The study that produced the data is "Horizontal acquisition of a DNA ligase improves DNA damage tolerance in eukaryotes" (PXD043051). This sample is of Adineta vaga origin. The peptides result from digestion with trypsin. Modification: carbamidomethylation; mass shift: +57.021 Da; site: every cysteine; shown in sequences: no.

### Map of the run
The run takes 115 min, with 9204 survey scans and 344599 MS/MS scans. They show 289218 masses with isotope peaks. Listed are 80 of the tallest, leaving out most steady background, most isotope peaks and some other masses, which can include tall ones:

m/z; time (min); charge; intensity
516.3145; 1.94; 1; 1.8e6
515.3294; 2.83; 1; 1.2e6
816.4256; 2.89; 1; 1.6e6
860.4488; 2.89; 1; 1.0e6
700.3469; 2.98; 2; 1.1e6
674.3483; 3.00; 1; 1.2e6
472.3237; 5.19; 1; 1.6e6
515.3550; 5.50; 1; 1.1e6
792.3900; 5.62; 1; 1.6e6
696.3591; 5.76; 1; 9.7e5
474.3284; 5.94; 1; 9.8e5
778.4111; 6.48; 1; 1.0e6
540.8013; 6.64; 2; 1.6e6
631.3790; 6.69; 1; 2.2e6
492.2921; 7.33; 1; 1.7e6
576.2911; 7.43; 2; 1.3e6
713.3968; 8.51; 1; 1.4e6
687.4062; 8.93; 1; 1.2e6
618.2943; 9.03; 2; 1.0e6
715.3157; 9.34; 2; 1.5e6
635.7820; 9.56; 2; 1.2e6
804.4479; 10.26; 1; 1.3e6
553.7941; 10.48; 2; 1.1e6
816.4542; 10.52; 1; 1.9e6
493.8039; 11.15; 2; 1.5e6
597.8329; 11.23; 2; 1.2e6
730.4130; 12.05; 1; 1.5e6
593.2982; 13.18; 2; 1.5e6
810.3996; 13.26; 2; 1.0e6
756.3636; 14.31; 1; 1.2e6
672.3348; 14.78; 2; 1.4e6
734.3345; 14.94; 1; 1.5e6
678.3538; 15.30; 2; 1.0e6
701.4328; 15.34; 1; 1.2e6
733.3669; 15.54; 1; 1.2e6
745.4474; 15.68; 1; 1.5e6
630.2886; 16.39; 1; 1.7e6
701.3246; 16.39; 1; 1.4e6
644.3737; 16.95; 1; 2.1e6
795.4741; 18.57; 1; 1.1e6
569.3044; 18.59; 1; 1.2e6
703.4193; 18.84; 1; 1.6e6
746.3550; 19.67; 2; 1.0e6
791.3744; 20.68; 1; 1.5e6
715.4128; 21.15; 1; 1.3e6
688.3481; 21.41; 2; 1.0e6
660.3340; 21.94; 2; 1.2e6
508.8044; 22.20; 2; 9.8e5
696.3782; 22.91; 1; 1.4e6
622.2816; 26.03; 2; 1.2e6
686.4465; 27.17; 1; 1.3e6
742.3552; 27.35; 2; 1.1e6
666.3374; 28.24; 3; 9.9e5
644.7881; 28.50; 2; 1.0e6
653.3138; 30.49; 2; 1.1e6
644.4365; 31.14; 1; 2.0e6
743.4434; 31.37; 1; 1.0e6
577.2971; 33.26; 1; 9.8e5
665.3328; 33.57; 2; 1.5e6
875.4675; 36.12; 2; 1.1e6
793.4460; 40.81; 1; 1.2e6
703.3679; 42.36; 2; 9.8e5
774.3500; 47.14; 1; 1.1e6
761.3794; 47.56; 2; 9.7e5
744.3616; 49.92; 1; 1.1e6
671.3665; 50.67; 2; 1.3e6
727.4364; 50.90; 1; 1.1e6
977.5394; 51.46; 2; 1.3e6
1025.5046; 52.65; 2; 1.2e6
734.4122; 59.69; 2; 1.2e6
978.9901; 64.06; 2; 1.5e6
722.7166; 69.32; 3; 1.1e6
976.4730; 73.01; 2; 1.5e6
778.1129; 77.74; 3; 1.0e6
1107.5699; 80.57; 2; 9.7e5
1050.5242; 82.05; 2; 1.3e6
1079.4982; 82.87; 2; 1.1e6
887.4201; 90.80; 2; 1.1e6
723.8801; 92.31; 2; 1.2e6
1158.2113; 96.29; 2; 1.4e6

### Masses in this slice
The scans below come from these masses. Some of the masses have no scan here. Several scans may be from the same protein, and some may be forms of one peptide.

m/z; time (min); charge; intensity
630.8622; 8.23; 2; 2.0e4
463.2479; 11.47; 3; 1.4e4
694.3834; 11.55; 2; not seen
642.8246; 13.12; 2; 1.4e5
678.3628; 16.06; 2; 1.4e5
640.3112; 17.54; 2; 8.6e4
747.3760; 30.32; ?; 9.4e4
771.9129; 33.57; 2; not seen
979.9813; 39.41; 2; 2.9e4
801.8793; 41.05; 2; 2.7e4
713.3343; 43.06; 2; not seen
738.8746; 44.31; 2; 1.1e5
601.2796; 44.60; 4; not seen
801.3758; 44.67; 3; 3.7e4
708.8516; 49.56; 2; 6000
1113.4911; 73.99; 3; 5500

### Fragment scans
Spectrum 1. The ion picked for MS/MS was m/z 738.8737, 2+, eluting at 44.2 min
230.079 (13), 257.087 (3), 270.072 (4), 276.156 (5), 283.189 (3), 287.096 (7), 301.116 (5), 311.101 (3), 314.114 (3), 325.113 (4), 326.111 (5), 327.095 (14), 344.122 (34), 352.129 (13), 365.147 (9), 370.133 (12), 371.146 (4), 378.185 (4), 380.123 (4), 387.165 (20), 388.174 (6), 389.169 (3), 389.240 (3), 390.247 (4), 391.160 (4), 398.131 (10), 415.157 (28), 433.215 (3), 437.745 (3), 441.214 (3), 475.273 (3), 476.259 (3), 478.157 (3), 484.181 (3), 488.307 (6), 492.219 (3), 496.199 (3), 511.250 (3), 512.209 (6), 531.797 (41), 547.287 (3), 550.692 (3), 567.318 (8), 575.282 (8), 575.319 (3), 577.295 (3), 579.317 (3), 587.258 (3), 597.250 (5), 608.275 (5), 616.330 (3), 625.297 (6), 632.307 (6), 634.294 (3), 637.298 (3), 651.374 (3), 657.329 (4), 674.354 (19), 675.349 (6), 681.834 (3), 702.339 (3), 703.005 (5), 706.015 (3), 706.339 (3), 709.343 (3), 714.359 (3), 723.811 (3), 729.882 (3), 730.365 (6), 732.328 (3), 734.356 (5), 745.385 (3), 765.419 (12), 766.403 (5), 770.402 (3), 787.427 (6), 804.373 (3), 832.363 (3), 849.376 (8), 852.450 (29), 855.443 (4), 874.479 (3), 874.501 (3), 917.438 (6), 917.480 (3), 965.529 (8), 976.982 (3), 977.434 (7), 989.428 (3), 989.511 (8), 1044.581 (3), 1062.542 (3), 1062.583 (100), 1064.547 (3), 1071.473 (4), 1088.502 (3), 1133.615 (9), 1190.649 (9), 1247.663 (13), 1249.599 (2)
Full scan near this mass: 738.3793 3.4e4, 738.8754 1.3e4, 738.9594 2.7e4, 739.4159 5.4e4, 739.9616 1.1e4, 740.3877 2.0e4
Peak identities: y2+ (276.156), y3+ (389.240), y4+ (488.307), y5+ (651.374), y6+ (765.419), y7+ (852.450), y8+ (965.529), y9+ (1062.583), y9++ (531.797), y10+ (1133.615), y10++ (567.318), y11+ (1190.649), y12+ (1247.663), b2+ (230.079), b3+ (287.096), b4+ (344.122), b5+ (415.157), b6+ (512.209), b7+ (625.297), b10+ (989.428), b11+ (1088.502), y9-H2O+ (1044.581), b3-NH3+ (270.072), b4-H2O+ (326.111), b4-NH3+ (327.095), b5-NH3+ (398.131), b7-NH3+ (608.275), b11-NH3+ (1071.473), a5+ (387.165), prec-NH3++ (730.365), internal DGGA (301.116), internal SNY (365.147), internal PISNY (575.282), internal PISNYV (674.354)
Possible identities:
- NDGGAPISNYVIEK [confident]

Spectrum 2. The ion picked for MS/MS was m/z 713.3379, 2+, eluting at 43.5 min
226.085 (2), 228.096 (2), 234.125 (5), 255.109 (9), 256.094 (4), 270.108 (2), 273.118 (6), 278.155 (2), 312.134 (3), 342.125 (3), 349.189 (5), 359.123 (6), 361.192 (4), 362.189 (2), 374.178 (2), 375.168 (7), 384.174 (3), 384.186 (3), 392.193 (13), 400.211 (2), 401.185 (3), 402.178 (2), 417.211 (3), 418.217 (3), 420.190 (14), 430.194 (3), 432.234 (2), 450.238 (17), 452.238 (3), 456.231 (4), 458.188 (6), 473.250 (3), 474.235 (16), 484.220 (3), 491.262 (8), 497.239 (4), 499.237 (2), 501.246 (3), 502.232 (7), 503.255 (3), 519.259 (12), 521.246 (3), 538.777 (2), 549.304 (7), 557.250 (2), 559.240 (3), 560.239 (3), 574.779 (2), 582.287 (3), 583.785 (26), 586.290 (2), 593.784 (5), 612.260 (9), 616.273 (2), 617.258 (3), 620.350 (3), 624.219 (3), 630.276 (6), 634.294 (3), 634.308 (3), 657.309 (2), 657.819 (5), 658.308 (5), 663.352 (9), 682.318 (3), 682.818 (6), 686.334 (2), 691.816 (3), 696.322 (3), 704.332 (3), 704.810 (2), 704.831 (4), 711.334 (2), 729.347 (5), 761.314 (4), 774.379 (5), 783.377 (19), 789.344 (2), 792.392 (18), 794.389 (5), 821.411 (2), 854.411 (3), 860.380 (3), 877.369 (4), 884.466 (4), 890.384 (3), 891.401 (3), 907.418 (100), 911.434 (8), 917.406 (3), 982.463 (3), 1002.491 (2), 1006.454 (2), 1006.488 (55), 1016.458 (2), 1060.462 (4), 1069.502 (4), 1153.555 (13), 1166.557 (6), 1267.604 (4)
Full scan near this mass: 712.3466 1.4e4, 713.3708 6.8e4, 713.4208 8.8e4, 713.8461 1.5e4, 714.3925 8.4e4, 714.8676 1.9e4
Peak identities: y2+ (278.155), y3+ (349.189), y4+ (450.238), y5+ (549.304), y6+ (663.352), y7+ (792.392), y8+ (907.418), y9+ (1006.488), y10+ (1153.555), y11+ (1267.604), y11++ (634.308), b3+ (273.118), b4+ (420.190), b5+ (519.259), b6+ (634.294), b8+ (877.369), y4-H2O+ (432.234), y7-H2O+ (774.379), y8-NH3+ (890.384), b3-H2O+ (255.109), b3-NH3+ (256.094), b4-H2O+ (402.178), b5-H2O+ (501.246), b5-NH3+ (502.232), b6-H2O+ (616.273), b6-NH3+ (617.258), b10-NH3+ (1060.462), a4+ (392.193), a5+ (491.262), prec-H2O++ (704.332), prec-NH3++ (704.831), internal DEN (359.123), internal VDEN (458.188)
Possible identities:
- GTNFVDENVTAMK [confident]

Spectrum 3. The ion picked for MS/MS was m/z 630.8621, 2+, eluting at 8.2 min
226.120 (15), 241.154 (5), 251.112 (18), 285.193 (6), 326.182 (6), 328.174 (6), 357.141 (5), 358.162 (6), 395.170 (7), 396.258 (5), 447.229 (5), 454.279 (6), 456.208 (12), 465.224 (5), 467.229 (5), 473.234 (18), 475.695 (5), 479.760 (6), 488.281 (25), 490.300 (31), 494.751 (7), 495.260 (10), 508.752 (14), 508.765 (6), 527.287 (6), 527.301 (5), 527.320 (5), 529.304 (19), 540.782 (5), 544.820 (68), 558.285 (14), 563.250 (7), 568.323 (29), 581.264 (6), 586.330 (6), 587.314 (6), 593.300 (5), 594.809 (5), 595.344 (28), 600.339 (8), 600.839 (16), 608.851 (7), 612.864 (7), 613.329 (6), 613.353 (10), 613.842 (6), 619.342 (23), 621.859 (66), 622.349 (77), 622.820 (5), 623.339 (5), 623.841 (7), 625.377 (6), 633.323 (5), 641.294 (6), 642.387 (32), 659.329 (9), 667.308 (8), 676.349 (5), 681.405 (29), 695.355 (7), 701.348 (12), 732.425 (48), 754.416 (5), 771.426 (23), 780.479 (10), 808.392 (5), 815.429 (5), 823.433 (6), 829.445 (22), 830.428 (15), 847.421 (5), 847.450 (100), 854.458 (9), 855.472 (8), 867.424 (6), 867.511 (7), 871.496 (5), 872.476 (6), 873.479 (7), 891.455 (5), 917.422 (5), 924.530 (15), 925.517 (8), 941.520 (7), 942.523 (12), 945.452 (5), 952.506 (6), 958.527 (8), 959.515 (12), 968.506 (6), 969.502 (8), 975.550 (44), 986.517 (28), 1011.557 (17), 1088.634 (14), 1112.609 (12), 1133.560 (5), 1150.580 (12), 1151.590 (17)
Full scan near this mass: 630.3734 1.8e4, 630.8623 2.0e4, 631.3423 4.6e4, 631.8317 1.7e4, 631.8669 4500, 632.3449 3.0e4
Peak identities: nothing assigned
Possible identities: none found

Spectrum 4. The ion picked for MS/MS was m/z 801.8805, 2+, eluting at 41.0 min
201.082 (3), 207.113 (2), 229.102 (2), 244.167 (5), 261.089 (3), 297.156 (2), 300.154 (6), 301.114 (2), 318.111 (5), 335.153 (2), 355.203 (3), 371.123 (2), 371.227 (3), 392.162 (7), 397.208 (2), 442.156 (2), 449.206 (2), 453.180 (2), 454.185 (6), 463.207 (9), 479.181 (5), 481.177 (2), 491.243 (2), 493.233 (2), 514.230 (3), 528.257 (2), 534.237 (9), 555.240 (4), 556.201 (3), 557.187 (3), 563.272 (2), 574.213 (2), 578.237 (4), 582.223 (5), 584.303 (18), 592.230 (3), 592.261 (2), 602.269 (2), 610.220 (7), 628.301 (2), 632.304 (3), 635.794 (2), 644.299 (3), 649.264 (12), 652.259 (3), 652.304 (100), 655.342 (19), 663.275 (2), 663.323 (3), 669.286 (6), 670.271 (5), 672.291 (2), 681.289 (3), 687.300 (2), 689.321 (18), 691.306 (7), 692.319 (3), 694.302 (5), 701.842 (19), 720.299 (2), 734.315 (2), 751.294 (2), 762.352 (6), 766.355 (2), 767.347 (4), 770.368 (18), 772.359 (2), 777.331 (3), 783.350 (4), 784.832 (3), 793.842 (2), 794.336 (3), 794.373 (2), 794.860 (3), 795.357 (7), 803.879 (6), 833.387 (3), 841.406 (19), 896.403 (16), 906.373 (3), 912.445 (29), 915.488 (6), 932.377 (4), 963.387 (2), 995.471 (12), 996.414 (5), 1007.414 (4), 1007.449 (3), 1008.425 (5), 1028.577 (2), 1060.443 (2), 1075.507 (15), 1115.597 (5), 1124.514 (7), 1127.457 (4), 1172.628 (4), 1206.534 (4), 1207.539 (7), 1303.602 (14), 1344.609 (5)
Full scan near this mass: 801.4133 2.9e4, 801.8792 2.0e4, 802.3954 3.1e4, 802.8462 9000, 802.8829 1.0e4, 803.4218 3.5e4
Peak identities: y2+ (244.167), y5+ (584.303), y6+ (655.342), y7+ (770.368), y8+ (841.406), y9+ (912.445), y10+ (1075.507), y11+ (1206.534), y12+ (1303.602), y12++ (652.304), y13++ (701.842), y14++ (766.355), b3+ (300.154), b4+ (397.208), b5+ (528.257), b6+ (691.306), b7+ (762.352), b8+ (833.387), y3-NH3+ (355.203), internal PM (229.102), internal PMY (392.162), internal PMYAA (534.237), internal PMYAAD (649.264)
Possible identities:
- AEVPMYAADAPDQPK [confident]

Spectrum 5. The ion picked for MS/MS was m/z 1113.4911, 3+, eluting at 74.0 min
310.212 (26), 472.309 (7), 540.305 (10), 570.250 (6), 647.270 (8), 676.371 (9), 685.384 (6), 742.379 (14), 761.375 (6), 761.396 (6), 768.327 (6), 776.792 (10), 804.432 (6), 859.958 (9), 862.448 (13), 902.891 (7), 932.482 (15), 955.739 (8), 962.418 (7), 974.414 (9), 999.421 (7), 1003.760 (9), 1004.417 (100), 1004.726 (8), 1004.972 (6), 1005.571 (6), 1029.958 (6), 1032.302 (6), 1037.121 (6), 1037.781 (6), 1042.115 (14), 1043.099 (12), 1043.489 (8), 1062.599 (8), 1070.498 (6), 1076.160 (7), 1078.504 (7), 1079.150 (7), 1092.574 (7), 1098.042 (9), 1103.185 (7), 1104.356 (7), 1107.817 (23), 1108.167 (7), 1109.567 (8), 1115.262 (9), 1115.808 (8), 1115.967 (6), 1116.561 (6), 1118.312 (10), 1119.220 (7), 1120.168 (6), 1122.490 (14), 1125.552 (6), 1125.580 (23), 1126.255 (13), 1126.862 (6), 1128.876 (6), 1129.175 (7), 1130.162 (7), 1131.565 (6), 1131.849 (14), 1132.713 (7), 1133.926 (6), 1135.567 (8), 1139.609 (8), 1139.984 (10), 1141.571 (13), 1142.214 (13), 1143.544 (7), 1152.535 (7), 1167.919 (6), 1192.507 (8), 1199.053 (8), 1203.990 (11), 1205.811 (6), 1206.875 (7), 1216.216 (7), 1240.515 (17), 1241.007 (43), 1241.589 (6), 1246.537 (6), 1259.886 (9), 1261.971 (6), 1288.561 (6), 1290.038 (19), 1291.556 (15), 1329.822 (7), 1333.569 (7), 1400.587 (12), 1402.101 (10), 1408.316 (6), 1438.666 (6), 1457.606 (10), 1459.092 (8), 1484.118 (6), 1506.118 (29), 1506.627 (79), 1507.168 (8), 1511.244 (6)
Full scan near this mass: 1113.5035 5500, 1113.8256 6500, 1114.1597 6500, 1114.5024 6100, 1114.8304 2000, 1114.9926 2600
Peak identities: nothing assigned
Possible identities: no confident match

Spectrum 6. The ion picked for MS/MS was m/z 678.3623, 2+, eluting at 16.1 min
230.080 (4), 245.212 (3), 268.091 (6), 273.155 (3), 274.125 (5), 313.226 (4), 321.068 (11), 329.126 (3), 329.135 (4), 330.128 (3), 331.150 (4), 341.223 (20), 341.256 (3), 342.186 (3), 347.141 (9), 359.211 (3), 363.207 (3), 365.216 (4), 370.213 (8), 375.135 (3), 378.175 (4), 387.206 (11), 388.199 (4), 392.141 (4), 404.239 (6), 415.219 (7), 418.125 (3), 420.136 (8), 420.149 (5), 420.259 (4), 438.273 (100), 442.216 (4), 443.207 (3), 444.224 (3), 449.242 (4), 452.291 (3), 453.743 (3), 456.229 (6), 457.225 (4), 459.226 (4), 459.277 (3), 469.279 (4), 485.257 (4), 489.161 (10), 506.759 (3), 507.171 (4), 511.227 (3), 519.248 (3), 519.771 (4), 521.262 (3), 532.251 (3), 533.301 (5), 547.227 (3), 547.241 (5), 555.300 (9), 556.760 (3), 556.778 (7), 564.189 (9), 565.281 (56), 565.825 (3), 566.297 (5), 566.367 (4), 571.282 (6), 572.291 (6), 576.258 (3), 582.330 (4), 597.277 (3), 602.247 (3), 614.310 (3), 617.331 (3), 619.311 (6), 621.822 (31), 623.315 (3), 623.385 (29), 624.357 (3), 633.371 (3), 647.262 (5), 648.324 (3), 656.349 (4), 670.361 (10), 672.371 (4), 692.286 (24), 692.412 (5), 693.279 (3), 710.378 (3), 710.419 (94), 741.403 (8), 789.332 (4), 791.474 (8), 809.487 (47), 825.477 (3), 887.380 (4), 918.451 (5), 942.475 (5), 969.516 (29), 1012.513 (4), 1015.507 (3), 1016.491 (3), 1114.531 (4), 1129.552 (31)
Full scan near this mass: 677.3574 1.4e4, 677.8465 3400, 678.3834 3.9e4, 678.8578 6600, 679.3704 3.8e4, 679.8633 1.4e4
Peak identities: y3+ (341.223), y4+ (438.273), y5+ (566.367), y6+ (623.385), y7+ (710.419), y8+ (809.487), y9+ (969.516), y9++ (485.257), y10+ (1129.552), y10++ (565.281), y11++ (621.822), b3+ (387.206), b4+ (547.241), b8+ (918.451), b9+ (1015.507), b10++ (556.778), y4-H2O+ (420.259), y7-H2O+ (692.412), y8-H2O+ (791.474), y10-NH3++ (556.760), a3+ (359.211), internal SGK (273.155), internal CC (321.068), internal CVS-H2O (329.126), internal CVS (347.141), internal CCV (420.136), internal CCVS (507.171)
Possible identities:
- LICCVSGKPPPK [confident]

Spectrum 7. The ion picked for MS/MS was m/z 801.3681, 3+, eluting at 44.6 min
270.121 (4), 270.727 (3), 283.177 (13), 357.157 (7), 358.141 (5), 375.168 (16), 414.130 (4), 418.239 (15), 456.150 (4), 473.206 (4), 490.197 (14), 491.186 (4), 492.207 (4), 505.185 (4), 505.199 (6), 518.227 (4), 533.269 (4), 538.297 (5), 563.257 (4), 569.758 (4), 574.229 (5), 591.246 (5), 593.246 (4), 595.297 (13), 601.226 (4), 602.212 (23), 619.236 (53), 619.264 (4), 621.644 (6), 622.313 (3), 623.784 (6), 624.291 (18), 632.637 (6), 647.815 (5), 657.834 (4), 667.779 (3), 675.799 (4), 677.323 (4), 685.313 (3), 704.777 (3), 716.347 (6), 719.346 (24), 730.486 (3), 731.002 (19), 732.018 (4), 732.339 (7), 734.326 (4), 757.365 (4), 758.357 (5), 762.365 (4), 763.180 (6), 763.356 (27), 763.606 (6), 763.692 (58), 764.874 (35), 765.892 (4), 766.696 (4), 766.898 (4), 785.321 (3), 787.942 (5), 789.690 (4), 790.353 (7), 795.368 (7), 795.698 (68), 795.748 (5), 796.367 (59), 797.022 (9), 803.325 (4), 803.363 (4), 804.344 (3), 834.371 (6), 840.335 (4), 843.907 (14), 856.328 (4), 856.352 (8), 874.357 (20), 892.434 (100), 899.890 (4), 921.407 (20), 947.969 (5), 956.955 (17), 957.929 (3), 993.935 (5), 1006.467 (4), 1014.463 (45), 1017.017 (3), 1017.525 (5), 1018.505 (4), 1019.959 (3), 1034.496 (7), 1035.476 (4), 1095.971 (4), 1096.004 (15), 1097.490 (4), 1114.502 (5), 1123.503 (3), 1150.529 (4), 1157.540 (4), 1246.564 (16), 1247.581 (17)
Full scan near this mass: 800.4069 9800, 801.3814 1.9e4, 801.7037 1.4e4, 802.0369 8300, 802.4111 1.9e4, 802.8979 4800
Peak identities: y3+ (418.239), y4+ (533.269), y5+ (719.346), y6+ (834.371), y7+ (921.407), y10+ (1246.564), y10++ (623.784), y12++ (716.347), y13++ (764.874), y15++ (843.907), y16++ (892.434), y17++ (956.955), y18++ (1014.463), y19++ (1096.004), y19+++ (731.002), y20+++ (763.356), b3+ (375.168), b4+ (490.197), b5+ (619.236), b7+ (803.325), b8+ (874.357), b20++ (1114.502), b3-H2O+ (357.157), b3-NH3+ (358.141), b5-H2O+ (601.226), b5-NH3+ (602.212), b7-H2O+ (785.321), b8-H2O+ (856.352), b11-H2O++ (569.758), b14-H2O++ (732.339), prec-H2O+++ (795.368), prec-NH3+++ (795.698), internal PGK (283.177), internal PSAPGK (538.297), y20+++ 13C (763.692)
Possible identities:
- NPYDEPSAPGKPEVSDWDKDR [confident]

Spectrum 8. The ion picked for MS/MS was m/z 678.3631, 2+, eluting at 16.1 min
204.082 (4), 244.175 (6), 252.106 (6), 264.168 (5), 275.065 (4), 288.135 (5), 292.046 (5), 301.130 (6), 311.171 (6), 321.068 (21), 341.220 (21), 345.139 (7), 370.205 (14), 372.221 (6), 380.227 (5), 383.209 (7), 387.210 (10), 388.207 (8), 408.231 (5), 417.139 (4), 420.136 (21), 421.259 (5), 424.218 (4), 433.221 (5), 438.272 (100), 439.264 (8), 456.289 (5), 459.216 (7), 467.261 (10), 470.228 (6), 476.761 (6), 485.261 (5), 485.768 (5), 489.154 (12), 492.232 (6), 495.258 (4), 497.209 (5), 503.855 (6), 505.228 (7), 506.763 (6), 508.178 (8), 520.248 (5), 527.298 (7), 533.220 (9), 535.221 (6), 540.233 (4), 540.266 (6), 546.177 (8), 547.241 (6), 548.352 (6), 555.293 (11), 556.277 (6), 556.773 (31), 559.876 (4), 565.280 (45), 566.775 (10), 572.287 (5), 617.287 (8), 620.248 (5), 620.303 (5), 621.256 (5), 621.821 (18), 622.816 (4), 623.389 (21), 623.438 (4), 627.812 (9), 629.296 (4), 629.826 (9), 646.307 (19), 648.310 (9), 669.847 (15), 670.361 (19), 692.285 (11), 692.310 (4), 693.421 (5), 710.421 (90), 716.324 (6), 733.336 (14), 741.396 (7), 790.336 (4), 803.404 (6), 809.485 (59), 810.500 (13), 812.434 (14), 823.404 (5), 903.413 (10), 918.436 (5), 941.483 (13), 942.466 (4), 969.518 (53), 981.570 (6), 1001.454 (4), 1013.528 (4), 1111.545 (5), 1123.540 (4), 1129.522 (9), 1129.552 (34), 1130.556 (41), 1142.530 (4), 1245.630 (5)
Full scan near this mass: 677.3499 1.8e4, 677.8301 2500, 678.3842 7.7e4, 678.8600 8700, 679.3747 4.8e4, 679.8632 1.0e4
Same precursor as scan 6 and at about the same time. Recurring here: scan 6's y6+, y7+, y8+, y9+, y9++, y10+, y10++ and y11++.
Peak identities: y3+ (341.220), y4+ (438.272), y6+ (623.389), y7+ (710.421), y8+ (809.485), y9+ (969.518), y9++ (485.261), y10+ (1129.552), y10++ (565.280), y11++ (621.821), b3+ (387.210), b4+ (547.241), b5+ (646.307), b6+ (733.336), y10-H2O+ (1111.545), y10-H2O++ (556.277), prec-NH3++ (669.847), internal CC (321.068), internal GKPP (380.227), internal CCV (420.136), internal ICCV (533.220), y10+ 13C (1130.556)
Possible identities:
- LICCVSGKPPPK [confident]

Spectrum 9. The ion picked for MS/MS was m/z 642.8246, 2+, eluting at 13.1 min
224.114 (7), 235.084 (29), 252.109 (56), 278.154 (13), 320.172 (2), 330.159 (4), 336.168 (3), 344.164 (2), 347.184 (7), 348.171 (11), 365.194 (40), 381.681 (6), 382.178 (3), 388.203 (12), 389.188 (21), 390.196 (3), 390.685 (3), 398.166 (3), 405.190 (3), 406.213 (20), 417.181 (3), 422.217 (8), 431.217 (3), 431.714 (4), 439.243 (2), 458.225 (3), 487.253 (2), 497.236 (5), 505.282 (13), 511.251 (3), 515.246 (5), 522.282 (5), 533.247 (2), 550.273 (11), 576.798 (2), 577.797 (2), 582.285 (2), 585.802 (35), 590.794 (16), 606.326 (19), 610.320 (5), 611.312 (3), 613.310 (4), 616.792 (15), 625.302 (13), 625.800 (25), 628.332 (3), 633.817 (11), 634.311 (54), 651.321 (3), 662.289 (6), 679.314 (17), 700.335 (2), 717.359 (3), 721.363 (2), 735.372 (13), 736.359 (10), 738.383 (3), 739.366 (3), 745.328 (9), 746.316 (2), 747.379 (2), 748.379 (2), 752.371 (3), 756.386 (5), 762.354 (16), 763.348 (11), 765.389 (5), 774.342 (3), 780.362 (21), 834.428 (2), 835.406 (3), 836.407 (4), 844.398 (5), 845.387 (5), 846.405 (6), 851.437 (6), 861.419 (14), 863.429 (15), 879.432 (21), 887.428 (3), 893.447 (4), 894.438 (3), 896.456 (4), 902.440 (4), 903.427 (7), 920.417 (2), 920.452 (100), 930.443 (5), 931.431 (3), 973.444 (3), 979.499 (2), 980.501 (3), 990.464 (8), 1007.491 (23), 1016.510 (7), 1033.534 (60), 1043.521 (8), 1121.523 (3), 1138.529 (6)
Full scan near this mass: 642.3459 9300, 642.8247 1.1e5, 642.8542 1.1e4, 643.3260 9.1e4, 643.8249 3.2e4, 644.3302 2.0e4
Peak identities: y2+ (278.154), y3+ (406.213), y4+ (505.282), y5+ (606.326), y6+ (735.372), y7+ (863.429), y8+ (920.452), y9+ (1033.534), y10++ (585.802), b2+ (252.109), b3+ (365.194), b4+ (422.217), b5+ (550.273), b6+ (679.314), b7+ (780.362), b7++ (390.685), b8+ (879.432), b9+ (1007.491), b10+ (1138.529), y3-H2O+ (388.203), y3-NH3+ (389.188), y6-H2O+ (717.359), y7-NH3+ (846.405), y8-H2O+ (902.440), y8-NH3+ (903.427), y9-NH3+ (1016.510), y10-H2O++ (576.798), b2-NH3+ (235.084), b3-H2O+ (347.184), b3-NH3+ (348.171), b4-NH3+ (405.190), b5-NH3+ (533.247), b6-NH3+ (662.289), b7-H2O+ (762.354), b7-H2O++ (381.681), b8-H2O+ (861.419), b8-H2O++ (431.217), b9-NH3+ (990.464), a2+ (224.114), a5+ (522.282), a6+ (651.321), a7+ (752.371), a8+ (851.437), a9+ (979.499), prec-H2O++ (633.817), prec-NH3++ (634.311), internal QETV (458.225), a9+ 13C (980.501)
Possible identities:
- NHLGQETVQMK [confident]

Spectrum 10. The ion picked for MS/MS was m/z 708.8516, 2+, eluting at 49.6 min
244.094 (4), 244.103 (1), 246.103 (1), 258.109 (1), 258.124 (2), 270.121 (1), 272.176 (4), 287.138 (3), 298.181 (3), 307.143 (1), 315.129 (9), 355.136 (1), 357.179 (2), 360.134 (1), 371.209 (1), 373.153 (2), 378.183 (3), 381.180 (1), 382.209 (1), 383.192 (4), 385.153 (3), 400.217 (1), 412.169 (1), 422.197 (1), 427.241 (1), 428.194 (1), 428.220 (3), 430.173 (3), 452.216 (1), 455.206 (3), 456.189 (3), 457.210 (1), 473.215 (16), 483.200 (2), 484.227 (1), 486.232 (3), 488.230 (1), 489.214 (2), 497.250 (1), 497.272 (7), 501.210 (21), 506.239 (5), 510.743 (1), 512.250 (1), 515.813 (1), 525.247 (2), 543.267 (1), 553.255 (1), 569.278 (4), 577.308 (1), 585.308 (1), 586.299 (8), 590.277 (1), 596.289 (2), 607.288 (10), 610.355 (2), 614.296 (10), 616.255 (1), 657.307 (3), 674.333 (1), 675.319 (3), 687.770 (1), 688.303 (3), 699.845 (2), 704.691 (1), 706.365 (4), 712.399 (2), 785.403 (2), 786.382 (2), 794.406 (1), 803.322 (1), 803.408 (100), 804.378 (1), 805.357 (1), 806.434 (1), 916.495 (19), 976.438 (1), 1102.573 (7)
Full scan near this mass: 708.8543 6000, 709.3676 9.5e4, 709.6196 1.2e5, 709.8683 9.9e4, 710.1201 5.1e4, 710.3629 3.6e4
Peak identities: y2+ (307.143), y3+ (378.183), y4+ (506.239), y5+ (607.288), y6+ (706.365), y7+ (803.408), y8+ (916.495), y9+ (1102.573), b3+ (244.094), b4+ (315.129), b5+ (501.210), b6+ (614.296), y4-H2O+ (488.230), y4-NH3+ (489.214), y7-H2O+ (785.403), y7-NH3+ (786.382), b5-H2O+ (483.200), b6-H2O+ (596.289), a4+ (287.138), a5+ (473.215), a6+ (586.299), prec-H2O++ (699.845), internal ADA (258.109), internal AW (258.124), internal QAC (360.134), internal AWI (371.209), internal DAW (373.153), internal VTQA (400.217), internal DAWI (486.232), internal PVTQA (497.272), internal PVTQAC (657.307)
Possible identities:
- GADAWIPVTQACK [confident]

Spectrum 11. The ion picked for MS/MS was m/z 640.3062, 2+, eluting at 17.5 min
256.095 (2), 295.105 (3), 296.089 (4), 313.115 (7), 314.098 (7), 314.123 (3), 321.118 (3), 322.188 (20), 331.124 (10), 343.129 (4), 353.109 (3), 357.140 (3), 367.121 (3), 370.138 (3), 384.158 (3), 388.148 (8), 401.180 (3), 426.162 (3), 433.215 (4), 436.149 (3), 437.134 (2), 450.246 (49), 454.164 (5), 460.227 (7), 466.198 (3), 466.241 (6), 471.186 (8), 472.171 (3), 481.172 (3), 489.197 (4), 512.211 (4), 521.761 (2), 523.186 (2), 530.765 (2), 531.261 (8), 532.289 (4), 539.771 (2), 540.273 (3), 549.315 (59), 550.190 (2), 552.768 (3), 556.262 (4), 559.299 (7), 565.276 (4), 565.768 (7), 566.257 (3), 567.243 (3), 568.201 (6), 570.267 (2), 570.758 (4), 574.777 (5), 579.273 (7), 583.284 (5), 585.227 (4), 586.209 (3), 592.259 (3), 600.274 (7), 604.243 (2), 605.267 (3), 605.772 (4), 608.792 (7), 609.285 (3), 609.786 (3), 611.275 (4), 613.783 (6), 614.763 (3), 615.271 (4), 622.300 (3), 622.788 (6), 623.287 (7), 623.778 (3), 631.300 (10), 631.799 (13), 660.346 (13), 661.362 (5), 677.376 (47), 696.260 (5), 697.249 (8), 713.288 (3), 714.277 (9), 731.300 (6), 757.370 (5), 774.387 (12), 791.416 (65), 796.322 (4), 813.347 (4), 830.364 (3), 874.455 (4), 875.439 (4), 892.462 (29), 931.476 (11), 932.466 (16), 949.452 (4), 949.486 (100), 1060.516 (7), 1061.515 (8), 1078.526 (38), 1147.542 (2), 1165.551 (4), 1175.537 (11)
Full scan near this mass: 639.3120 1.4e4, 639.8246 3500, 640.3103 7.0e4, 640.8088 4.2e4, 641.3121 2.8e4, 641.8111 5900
Peak identities: y2+ (322.188), y3+ (450.246), y4+ (549.315), y5+ (677.376), y6+ (791.416), y7+ (892.462), y8+ (949.486), y9+ (1078.526), y9++ (539.771), y10+ (1165.551), y10++ (583.284), b3+ (331.124), b4+ (388.148), b5+ (489.197), b7+ (731.300), b8+ (830.364), y3-NH3+ (433.215), y4-NH3+ (532.289), y5-NH3+ (660.346), y6-NH3+ (774.387), y7-H2O+ (874.455), y7-NH3+ (875.439), y8-H2O+ (931.476), y8-NH3+ (932.466), y8-H2O++ (466.241), y9-H2O+ (1060.516), y9-NH3+ (1061.515), y9-H2O++ (530.765), y9-NH3++ (531.261), y10-H2O+ (1147.542), y10-NH3++ (574.777), b3-H2O+ (313.115), b3-NH3+ (314.098), b4-H2O+ (370.138), b5-H2O+ (471.186), b5-NH3+ (472.171), b6-H2O+ (585.227), b6-NH3+ (586.209), b7-H2O+ (713.288), b7-NH3+ (714.277), b8-NH3+ (813.347), prec-H2O++ (631.300), prec-NH3++ (631.799), internal GTNQ (401.180), y9++ 13C (540.273)
Possible identities:
- NSEGTNQVQFR [confident]

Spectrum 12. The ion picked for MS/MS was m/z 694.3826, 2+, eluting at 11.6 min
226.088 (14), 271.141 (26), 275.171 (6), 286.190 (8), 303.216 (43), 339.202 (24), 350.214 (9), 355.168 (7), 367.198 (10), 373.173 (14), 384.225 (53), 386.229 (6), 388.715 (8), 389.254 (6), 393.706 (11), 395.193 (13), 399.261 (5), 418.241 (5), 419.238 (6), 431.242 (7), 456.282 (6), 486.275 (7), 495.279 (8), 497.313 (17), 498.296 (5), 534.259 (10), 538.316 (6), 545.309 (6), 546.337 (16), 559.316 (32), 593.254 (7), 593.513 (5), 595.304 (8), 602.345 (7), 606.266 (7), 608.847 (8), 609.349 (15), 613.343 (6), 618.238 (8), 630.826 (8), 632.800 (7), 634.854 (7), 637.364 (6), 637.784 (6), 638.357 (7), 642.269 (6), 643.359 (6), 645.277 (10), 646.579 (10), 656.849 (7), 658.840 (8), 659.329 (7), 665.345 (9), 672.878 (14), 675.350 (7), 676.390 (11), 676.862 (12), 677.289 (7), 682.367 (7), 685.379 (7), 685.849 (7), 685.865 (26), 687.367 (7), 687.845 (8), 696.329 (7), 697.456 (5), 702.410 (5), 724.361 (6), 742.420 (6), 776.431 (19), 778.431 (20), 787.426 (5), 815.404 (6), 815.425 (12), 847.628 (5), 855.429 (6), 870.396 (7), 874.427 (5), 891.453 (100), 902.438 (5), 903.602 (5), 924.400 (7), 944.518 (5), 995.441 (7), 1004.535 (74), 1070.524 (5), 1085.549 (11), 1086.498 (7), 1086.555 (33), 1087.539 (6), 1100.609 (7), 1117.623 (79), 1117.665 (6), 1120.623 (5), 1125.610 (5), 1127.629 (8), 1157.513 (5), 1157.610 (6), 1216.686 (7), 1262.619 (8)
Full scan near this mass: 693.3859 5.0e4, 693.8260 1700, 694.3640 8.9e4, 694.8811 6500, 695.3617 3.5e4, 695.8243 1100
Peak identities: y2+ (303.216), y3+ (418.241), y4+ (546.337), y6+ (776.431), y6++ (388.715), y7+ (891.453), y8+ (1004.535), y9+ (1117.623), y9++ (559.316), y10+ (1216.686), y10++ (608.847), y11++ (637.364), b3+ (271.141), b4+ (384.225), b5+ (497.313), b10+ (1085.549), y2-NH3+ (286.190), y7-NH3+ (874.427), y9-NH3+ (1100.609), b4-NH3+ (367.198), b6-NH3+ (595.304), prec-H2O++ (685.379), prec-NH3++ (685.865), internal EKD (373.173)
Possible identities:
- NGVLIDTEKDKR [confident]

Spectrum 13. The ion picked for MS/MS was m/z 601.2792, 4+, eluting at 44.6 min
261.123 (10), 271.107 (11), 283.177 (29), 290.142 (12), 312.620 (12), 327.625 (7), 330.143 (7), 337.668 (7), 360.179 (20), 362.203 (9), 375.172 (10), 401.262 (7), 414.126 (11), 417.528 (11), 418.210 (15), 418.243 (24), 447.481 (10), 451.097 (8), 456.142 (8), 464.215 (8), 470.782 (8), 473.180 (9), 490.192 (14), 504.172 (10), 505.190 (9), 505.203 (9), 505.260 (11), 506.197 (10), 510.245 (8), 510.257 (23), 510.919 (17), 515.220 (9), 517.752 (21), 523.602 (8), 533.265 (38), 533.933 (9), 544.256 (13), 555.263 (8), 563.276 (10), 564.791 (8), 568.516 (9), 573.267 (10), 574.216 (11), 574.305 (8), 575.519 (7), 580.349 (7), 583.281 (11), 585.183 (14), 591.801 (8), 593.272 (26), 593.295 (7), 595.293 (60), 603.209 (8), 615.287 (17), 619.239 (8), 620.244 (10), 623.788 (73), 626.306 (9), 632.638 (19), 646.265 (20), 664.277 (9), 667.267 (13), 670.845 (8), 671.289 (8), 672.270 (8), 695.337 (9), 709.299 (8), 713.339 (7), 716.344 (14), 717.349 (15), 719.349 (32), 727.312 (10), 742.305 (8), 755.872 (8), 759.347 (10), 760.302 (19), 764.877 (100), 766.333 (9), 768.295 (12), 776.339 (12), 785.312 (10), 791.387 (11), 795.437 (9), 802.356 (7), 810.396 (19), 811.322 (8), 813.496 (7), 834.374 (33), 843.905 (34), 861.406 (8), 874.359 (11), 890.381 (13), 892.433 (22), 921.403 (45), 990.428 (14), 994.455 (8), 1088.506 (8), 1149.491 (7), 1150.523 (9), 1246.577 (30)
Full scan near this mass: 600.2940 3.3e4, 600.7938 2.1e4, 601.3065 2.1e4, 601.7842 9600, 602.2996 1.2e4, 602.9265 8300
The same neutral mass as scan 7, in a different charge state and at about the same time. Shared peaks include scan 7's y6+, y7+, y10+, y10++, y12++, y13++, y15++ and y16++.
Peak identities: y2+ (290.142), y3+ (418.243), y4+ (533.265), y5+ (719.349), y5++ (360.179), y6+ (834.374), y7+ (921.403), y10+ (1246.577), y10++ (623.788), y12++ (716.344), y13++ (764.877), y13+++ (510.257), y14+++ (533.933), y15++ (843.905), y16++ (892.433), y16+++ (595.293), b3+ (375.172), b4+ (490.192), b5+ (619.239), b8+ (874.359), y10-NH3++ (615.287), y13-H2O++ (755.872), y14-H2O++ (791.387), b7-H2O+ (785.312), b15-NH3++ (776.339), internal PY (261.123), internal PGK (283.177), internal SDWD (504.172), internal PYDE (505.190)
Possible identities:
- NPYDEPSAPGKPEVSDWDKDR [confident]

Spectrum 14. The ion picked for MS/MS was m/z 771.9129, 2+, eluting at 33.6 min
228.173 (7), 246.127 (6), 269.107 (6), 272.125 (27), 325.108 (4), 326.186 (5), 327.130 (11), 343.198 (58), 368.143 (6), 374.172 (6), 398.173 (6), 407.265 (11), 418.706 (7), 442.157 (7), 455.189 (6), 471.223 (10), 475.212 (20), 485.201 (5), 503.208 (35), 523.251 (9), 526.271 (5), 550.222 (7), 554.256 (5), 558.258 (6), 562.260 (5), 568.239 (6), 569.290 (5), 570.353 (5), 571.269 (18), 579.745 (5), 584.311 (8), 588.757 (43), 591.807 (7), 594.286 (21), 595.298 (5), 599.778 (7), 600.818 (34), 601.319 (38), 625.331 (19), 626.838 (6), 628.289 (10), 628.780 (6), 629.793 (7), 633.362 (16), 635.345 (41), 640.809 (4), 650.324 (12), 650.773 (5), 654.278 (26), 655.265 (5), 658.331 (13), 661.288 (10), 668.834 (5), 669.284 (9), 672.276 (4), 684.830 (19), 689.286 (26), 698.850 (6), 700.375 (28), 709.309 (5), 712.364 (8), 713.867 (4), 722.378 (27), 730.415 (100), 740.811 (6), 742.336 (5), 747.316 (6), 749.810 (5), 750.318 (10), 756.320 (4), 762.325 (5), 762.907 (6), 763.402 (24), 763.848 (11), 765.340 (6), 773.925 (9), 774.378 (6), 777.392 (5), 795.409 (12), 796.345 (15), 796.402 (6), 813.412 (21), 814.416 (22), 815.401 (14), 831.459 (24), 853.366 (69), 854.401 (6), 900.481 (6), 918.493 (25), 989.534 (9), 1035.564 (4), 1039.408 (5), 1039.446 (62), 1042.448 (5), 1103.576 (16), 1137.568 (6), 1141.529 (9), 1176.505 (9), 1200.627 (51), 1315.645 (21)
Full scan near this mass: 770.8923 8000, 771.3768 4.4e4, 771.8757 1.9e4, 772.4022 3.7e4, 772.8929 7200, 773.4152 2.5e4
Peak identities: y3+ (407.265), y5+ (633.362), y6+ (730.415), y7+ (831.459), y8+ (918.493), y9+ (989.534), y10+ (1103.576), y11+ (1200.627), y11++ (600.818), y12+ (1315.645), y12++ (658.331), y13++ (722.378), b2+ (228.173), b3+ (343.198), b6+ (625.331), b7+ (712.364), b8+ (813.412), y8-H2O+ (900.481), y11-H2O++ (591.807), y13-NH3++ (713.867), b8-H2O+ (795.409), prec-H2O++ (762.907), prec-NH3++ (763.402), internal DPN (327.130), internal PEF (374.172), internal PPEF (471.223), internal PPEFL (584.311), y11++ 13C (601.319)
Possible identities:
- VKDPNASTPPEFLK [confident]

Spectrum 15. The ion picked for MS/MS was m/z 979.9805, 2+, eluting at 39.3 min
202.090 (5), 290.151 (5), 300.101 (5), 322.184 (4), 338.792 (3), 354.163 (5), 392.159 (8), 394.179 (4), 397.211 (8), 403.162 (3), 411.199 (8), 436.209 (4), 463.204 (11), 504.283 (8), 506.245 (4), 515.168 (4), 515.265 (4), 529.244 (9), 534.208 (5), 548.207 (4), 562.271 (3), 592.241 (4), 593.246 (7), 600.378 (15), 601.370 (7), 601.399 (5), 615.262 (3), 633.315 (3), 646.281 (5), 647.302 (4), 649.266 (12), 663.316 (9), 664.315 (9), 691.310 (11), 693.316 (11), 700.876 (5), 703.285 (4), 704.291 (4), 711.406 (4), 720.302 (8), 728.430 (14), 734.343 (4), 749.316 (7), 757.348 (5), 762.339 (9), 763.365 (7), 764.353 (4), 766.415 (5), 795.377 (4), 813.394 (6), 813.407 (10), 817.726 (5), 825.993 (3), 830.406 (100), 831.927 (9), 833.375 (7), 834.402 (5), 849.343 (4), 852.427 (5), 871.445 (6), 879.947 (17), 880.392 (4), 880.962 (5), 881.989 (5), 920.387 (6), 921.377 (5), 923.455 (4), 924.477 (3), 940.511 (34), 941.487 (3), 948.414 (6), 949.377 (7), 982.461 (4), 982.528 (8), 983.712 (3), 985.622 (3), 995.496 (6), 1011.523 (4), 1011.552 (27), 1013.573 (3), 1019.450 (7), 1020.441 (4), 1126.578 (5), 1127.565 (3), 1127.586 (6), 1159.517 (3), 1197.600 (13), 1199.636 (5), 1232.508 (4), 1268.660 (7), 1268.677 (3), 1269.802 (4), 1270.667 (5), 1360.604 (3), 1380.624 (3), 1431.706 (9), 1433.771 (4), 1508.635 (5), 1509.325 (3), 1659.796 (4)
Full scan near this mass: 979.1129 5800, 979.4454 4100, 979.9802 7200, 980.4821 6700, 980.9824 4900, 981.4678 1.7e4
Against scan 4, this peptide measures about 356.20 Da heavier. Shared peaks include scan 4's b4+, b6+, b7+ and b8+. Moved by the same mass: that scan's y2+ to 600.378 (y5+ here), y5+ to 940.511 (y8+ here), y6+ to 1011.552 (y9+ here), y7+ to 1126.578 (y10+ here), y8+ to 1197.600 (y11+ here).
Peak identities: y5+ (600.378), y6+ (728.430), y8+ (940.511), y9+ (1011.552), y10+ (1126.578), y11+ (1197.600), y12+ (1268.660), y13+ (1431.706), y15+ (1659.796), y15++ (830.406), y16++ (879.947), b4+ (397.211), b6+ (691.310), b7+ (762.339), b8+ (833.375), b9+ (948.414), b10+ (1019.450), y6-NH3+ (711.406), a6+ (663.316), internal PMYA (463.204), internal PMYAAD (649.266), y10+ 13C (1127.586)
Possible identities:
- AEVPMYAADAPDQPKVEK [confident]

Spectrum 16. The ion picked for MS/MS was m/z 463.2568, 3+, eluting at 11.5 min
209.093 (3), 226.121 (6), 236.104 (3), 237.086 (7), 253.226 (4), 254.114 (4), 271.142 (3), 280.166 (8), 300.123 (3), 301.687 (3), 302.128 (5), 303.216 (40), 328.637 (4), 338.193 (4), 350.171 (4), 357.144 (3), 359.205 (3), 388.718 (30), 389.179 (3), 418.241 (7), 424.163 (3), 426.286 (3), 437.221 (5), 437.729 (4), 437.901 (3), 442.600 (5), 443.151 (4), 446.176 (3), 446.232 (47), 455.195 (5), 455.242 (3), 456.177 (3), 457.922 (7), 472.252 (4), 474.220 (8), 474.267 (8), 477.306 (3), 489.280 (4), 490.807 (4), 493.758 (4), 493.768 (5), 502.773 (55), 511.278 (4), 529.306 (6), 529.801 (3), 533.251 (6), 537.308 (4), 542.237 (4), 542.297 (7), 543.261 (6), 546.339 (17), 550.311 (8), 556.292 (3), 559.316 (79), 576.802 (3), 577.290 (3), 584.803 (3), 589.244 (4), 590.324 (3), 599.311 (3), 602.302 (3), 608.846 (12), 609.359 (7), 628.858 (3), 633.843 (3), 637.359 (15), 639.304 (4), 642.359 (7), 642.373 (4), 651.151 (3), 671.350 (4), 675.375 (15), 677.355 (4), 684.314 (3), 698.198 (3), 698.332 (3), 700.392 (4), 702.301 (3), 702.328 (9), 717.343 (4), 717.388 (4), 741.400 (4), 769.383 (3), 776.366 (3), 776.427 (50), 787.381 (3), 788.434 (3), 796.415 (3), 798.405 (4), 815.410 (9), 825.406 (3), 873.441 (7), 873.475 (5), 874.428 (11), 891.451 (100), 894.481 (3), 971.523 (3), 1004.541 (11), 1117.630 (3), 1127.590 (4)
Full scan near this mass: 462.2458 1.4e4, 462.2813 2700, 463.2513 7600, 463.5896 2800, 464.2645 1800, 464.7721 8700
The same neutral mass as scan 12, in a different charge state and at about the same time. Recurring here: that scan's y6+, y6++, y7+, y8+, y9+, y9++, y10++ and y11++.
Peak identities: y2+ (303.216), y3+ (418.241), y4+ (546.339), y5+ (675.375), y5++ (338.193), y6+ (776.427), y6++ (388.718), y7+ (891.451), y7++ (446.232), y8+ (1004.541), y8++ (502.773), y9+ (1117.630), y9++ (559.316), y10++ (608.846), y11++ (637.359), b3+ (271.142), y4-NH3+ (529.306), y7-H2O+ (873.441), y7-NH3+ (874.428), y7-H2O++ (437.221), y8-H2O++ (493.768), y9-H2O++ (550.311), b3-NH3+ (254.114), b8-NH3+ (825.406), internal DTEK (474.220)
Possible identities:
- NGVLIDTEKDKR [confident]

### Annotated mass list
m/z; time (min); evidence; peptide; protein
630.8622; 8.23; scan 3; not assigned; -
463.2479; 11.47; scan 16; NGVLIDTEKDKR; a variant or close relative of non-specific serine/threonine protein kinase (A0A813X2V2)
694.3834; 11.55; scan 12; NGVLIDTEKDKR; a variant or close relative of non-specific serine/threonine protein kinase (A0A813X2V2)
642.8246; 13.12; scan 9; NHLGQETVQMK; a variant or close relative of non-specific serine/threonine protein kinase (A0A813X2V2)
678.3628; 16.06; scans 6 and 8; LICCVSGKPPPK; a variant or close relative of non-specific serine/threonine protein kinase (A0A813X2V2)
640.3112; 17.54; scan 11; NSEGTNQVQFR; a variant or close relative of non-specific serine/threonine protein kinase (A0A813X2V2)
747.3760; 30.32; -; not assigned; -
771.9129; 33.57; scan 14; VKDPNASTPPEFLK; a variant or close relative of non-specific serine/threonine protein kinase (A0A813X2V2)
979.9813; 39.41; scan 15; AEVPMYAADAPDQPKVEK; a variant or close relative of non-specific serine/threonine protein kinase (A0A813X2V2)
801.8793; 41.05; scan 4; AEVPMYAADAPDQPK; a variant or close relative of non-specific serine/threonine protein kinase (A0A813X2V2)
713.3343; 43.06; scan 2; GTNFVDENVTAMK; a variant or close relative of non-specific serine/threonine protein kinase (A0A813X2V2)
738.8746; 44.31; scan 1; NDGGAPISNYVIEK; a variant or close relative of non-specific serine/threonine protein kinase (A0A813X2V2)
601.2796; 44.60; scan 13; NPYDEPSAPGKPEVSDWDKDR; a variant or close relative of non-specific serine/threonine protein kinase (A0A813X2V2)
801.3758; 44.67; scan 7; NPYDEPSAPGKPEVSDWDKDR; a variant or close relative of non-specific serine/threonine protein kinase (A0A813X2V2)
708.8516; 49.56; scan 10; GADAWIPVTQACK; a variant or close relative of non-specific serine/threonine protein kinase (A0A813X2V2)
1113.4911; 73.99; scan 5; not assigned; -

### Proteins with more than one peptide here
- Scans 1, 2, 4, 6, 7, 8, 9, 10, 11, 12, 13, 14, 15 and 16: 11 peptides of non-specific serine/threonine protein kinase (EDS130_LOCUS7710, A0A813X2V2, Adineta ricciae) or of its close relatives.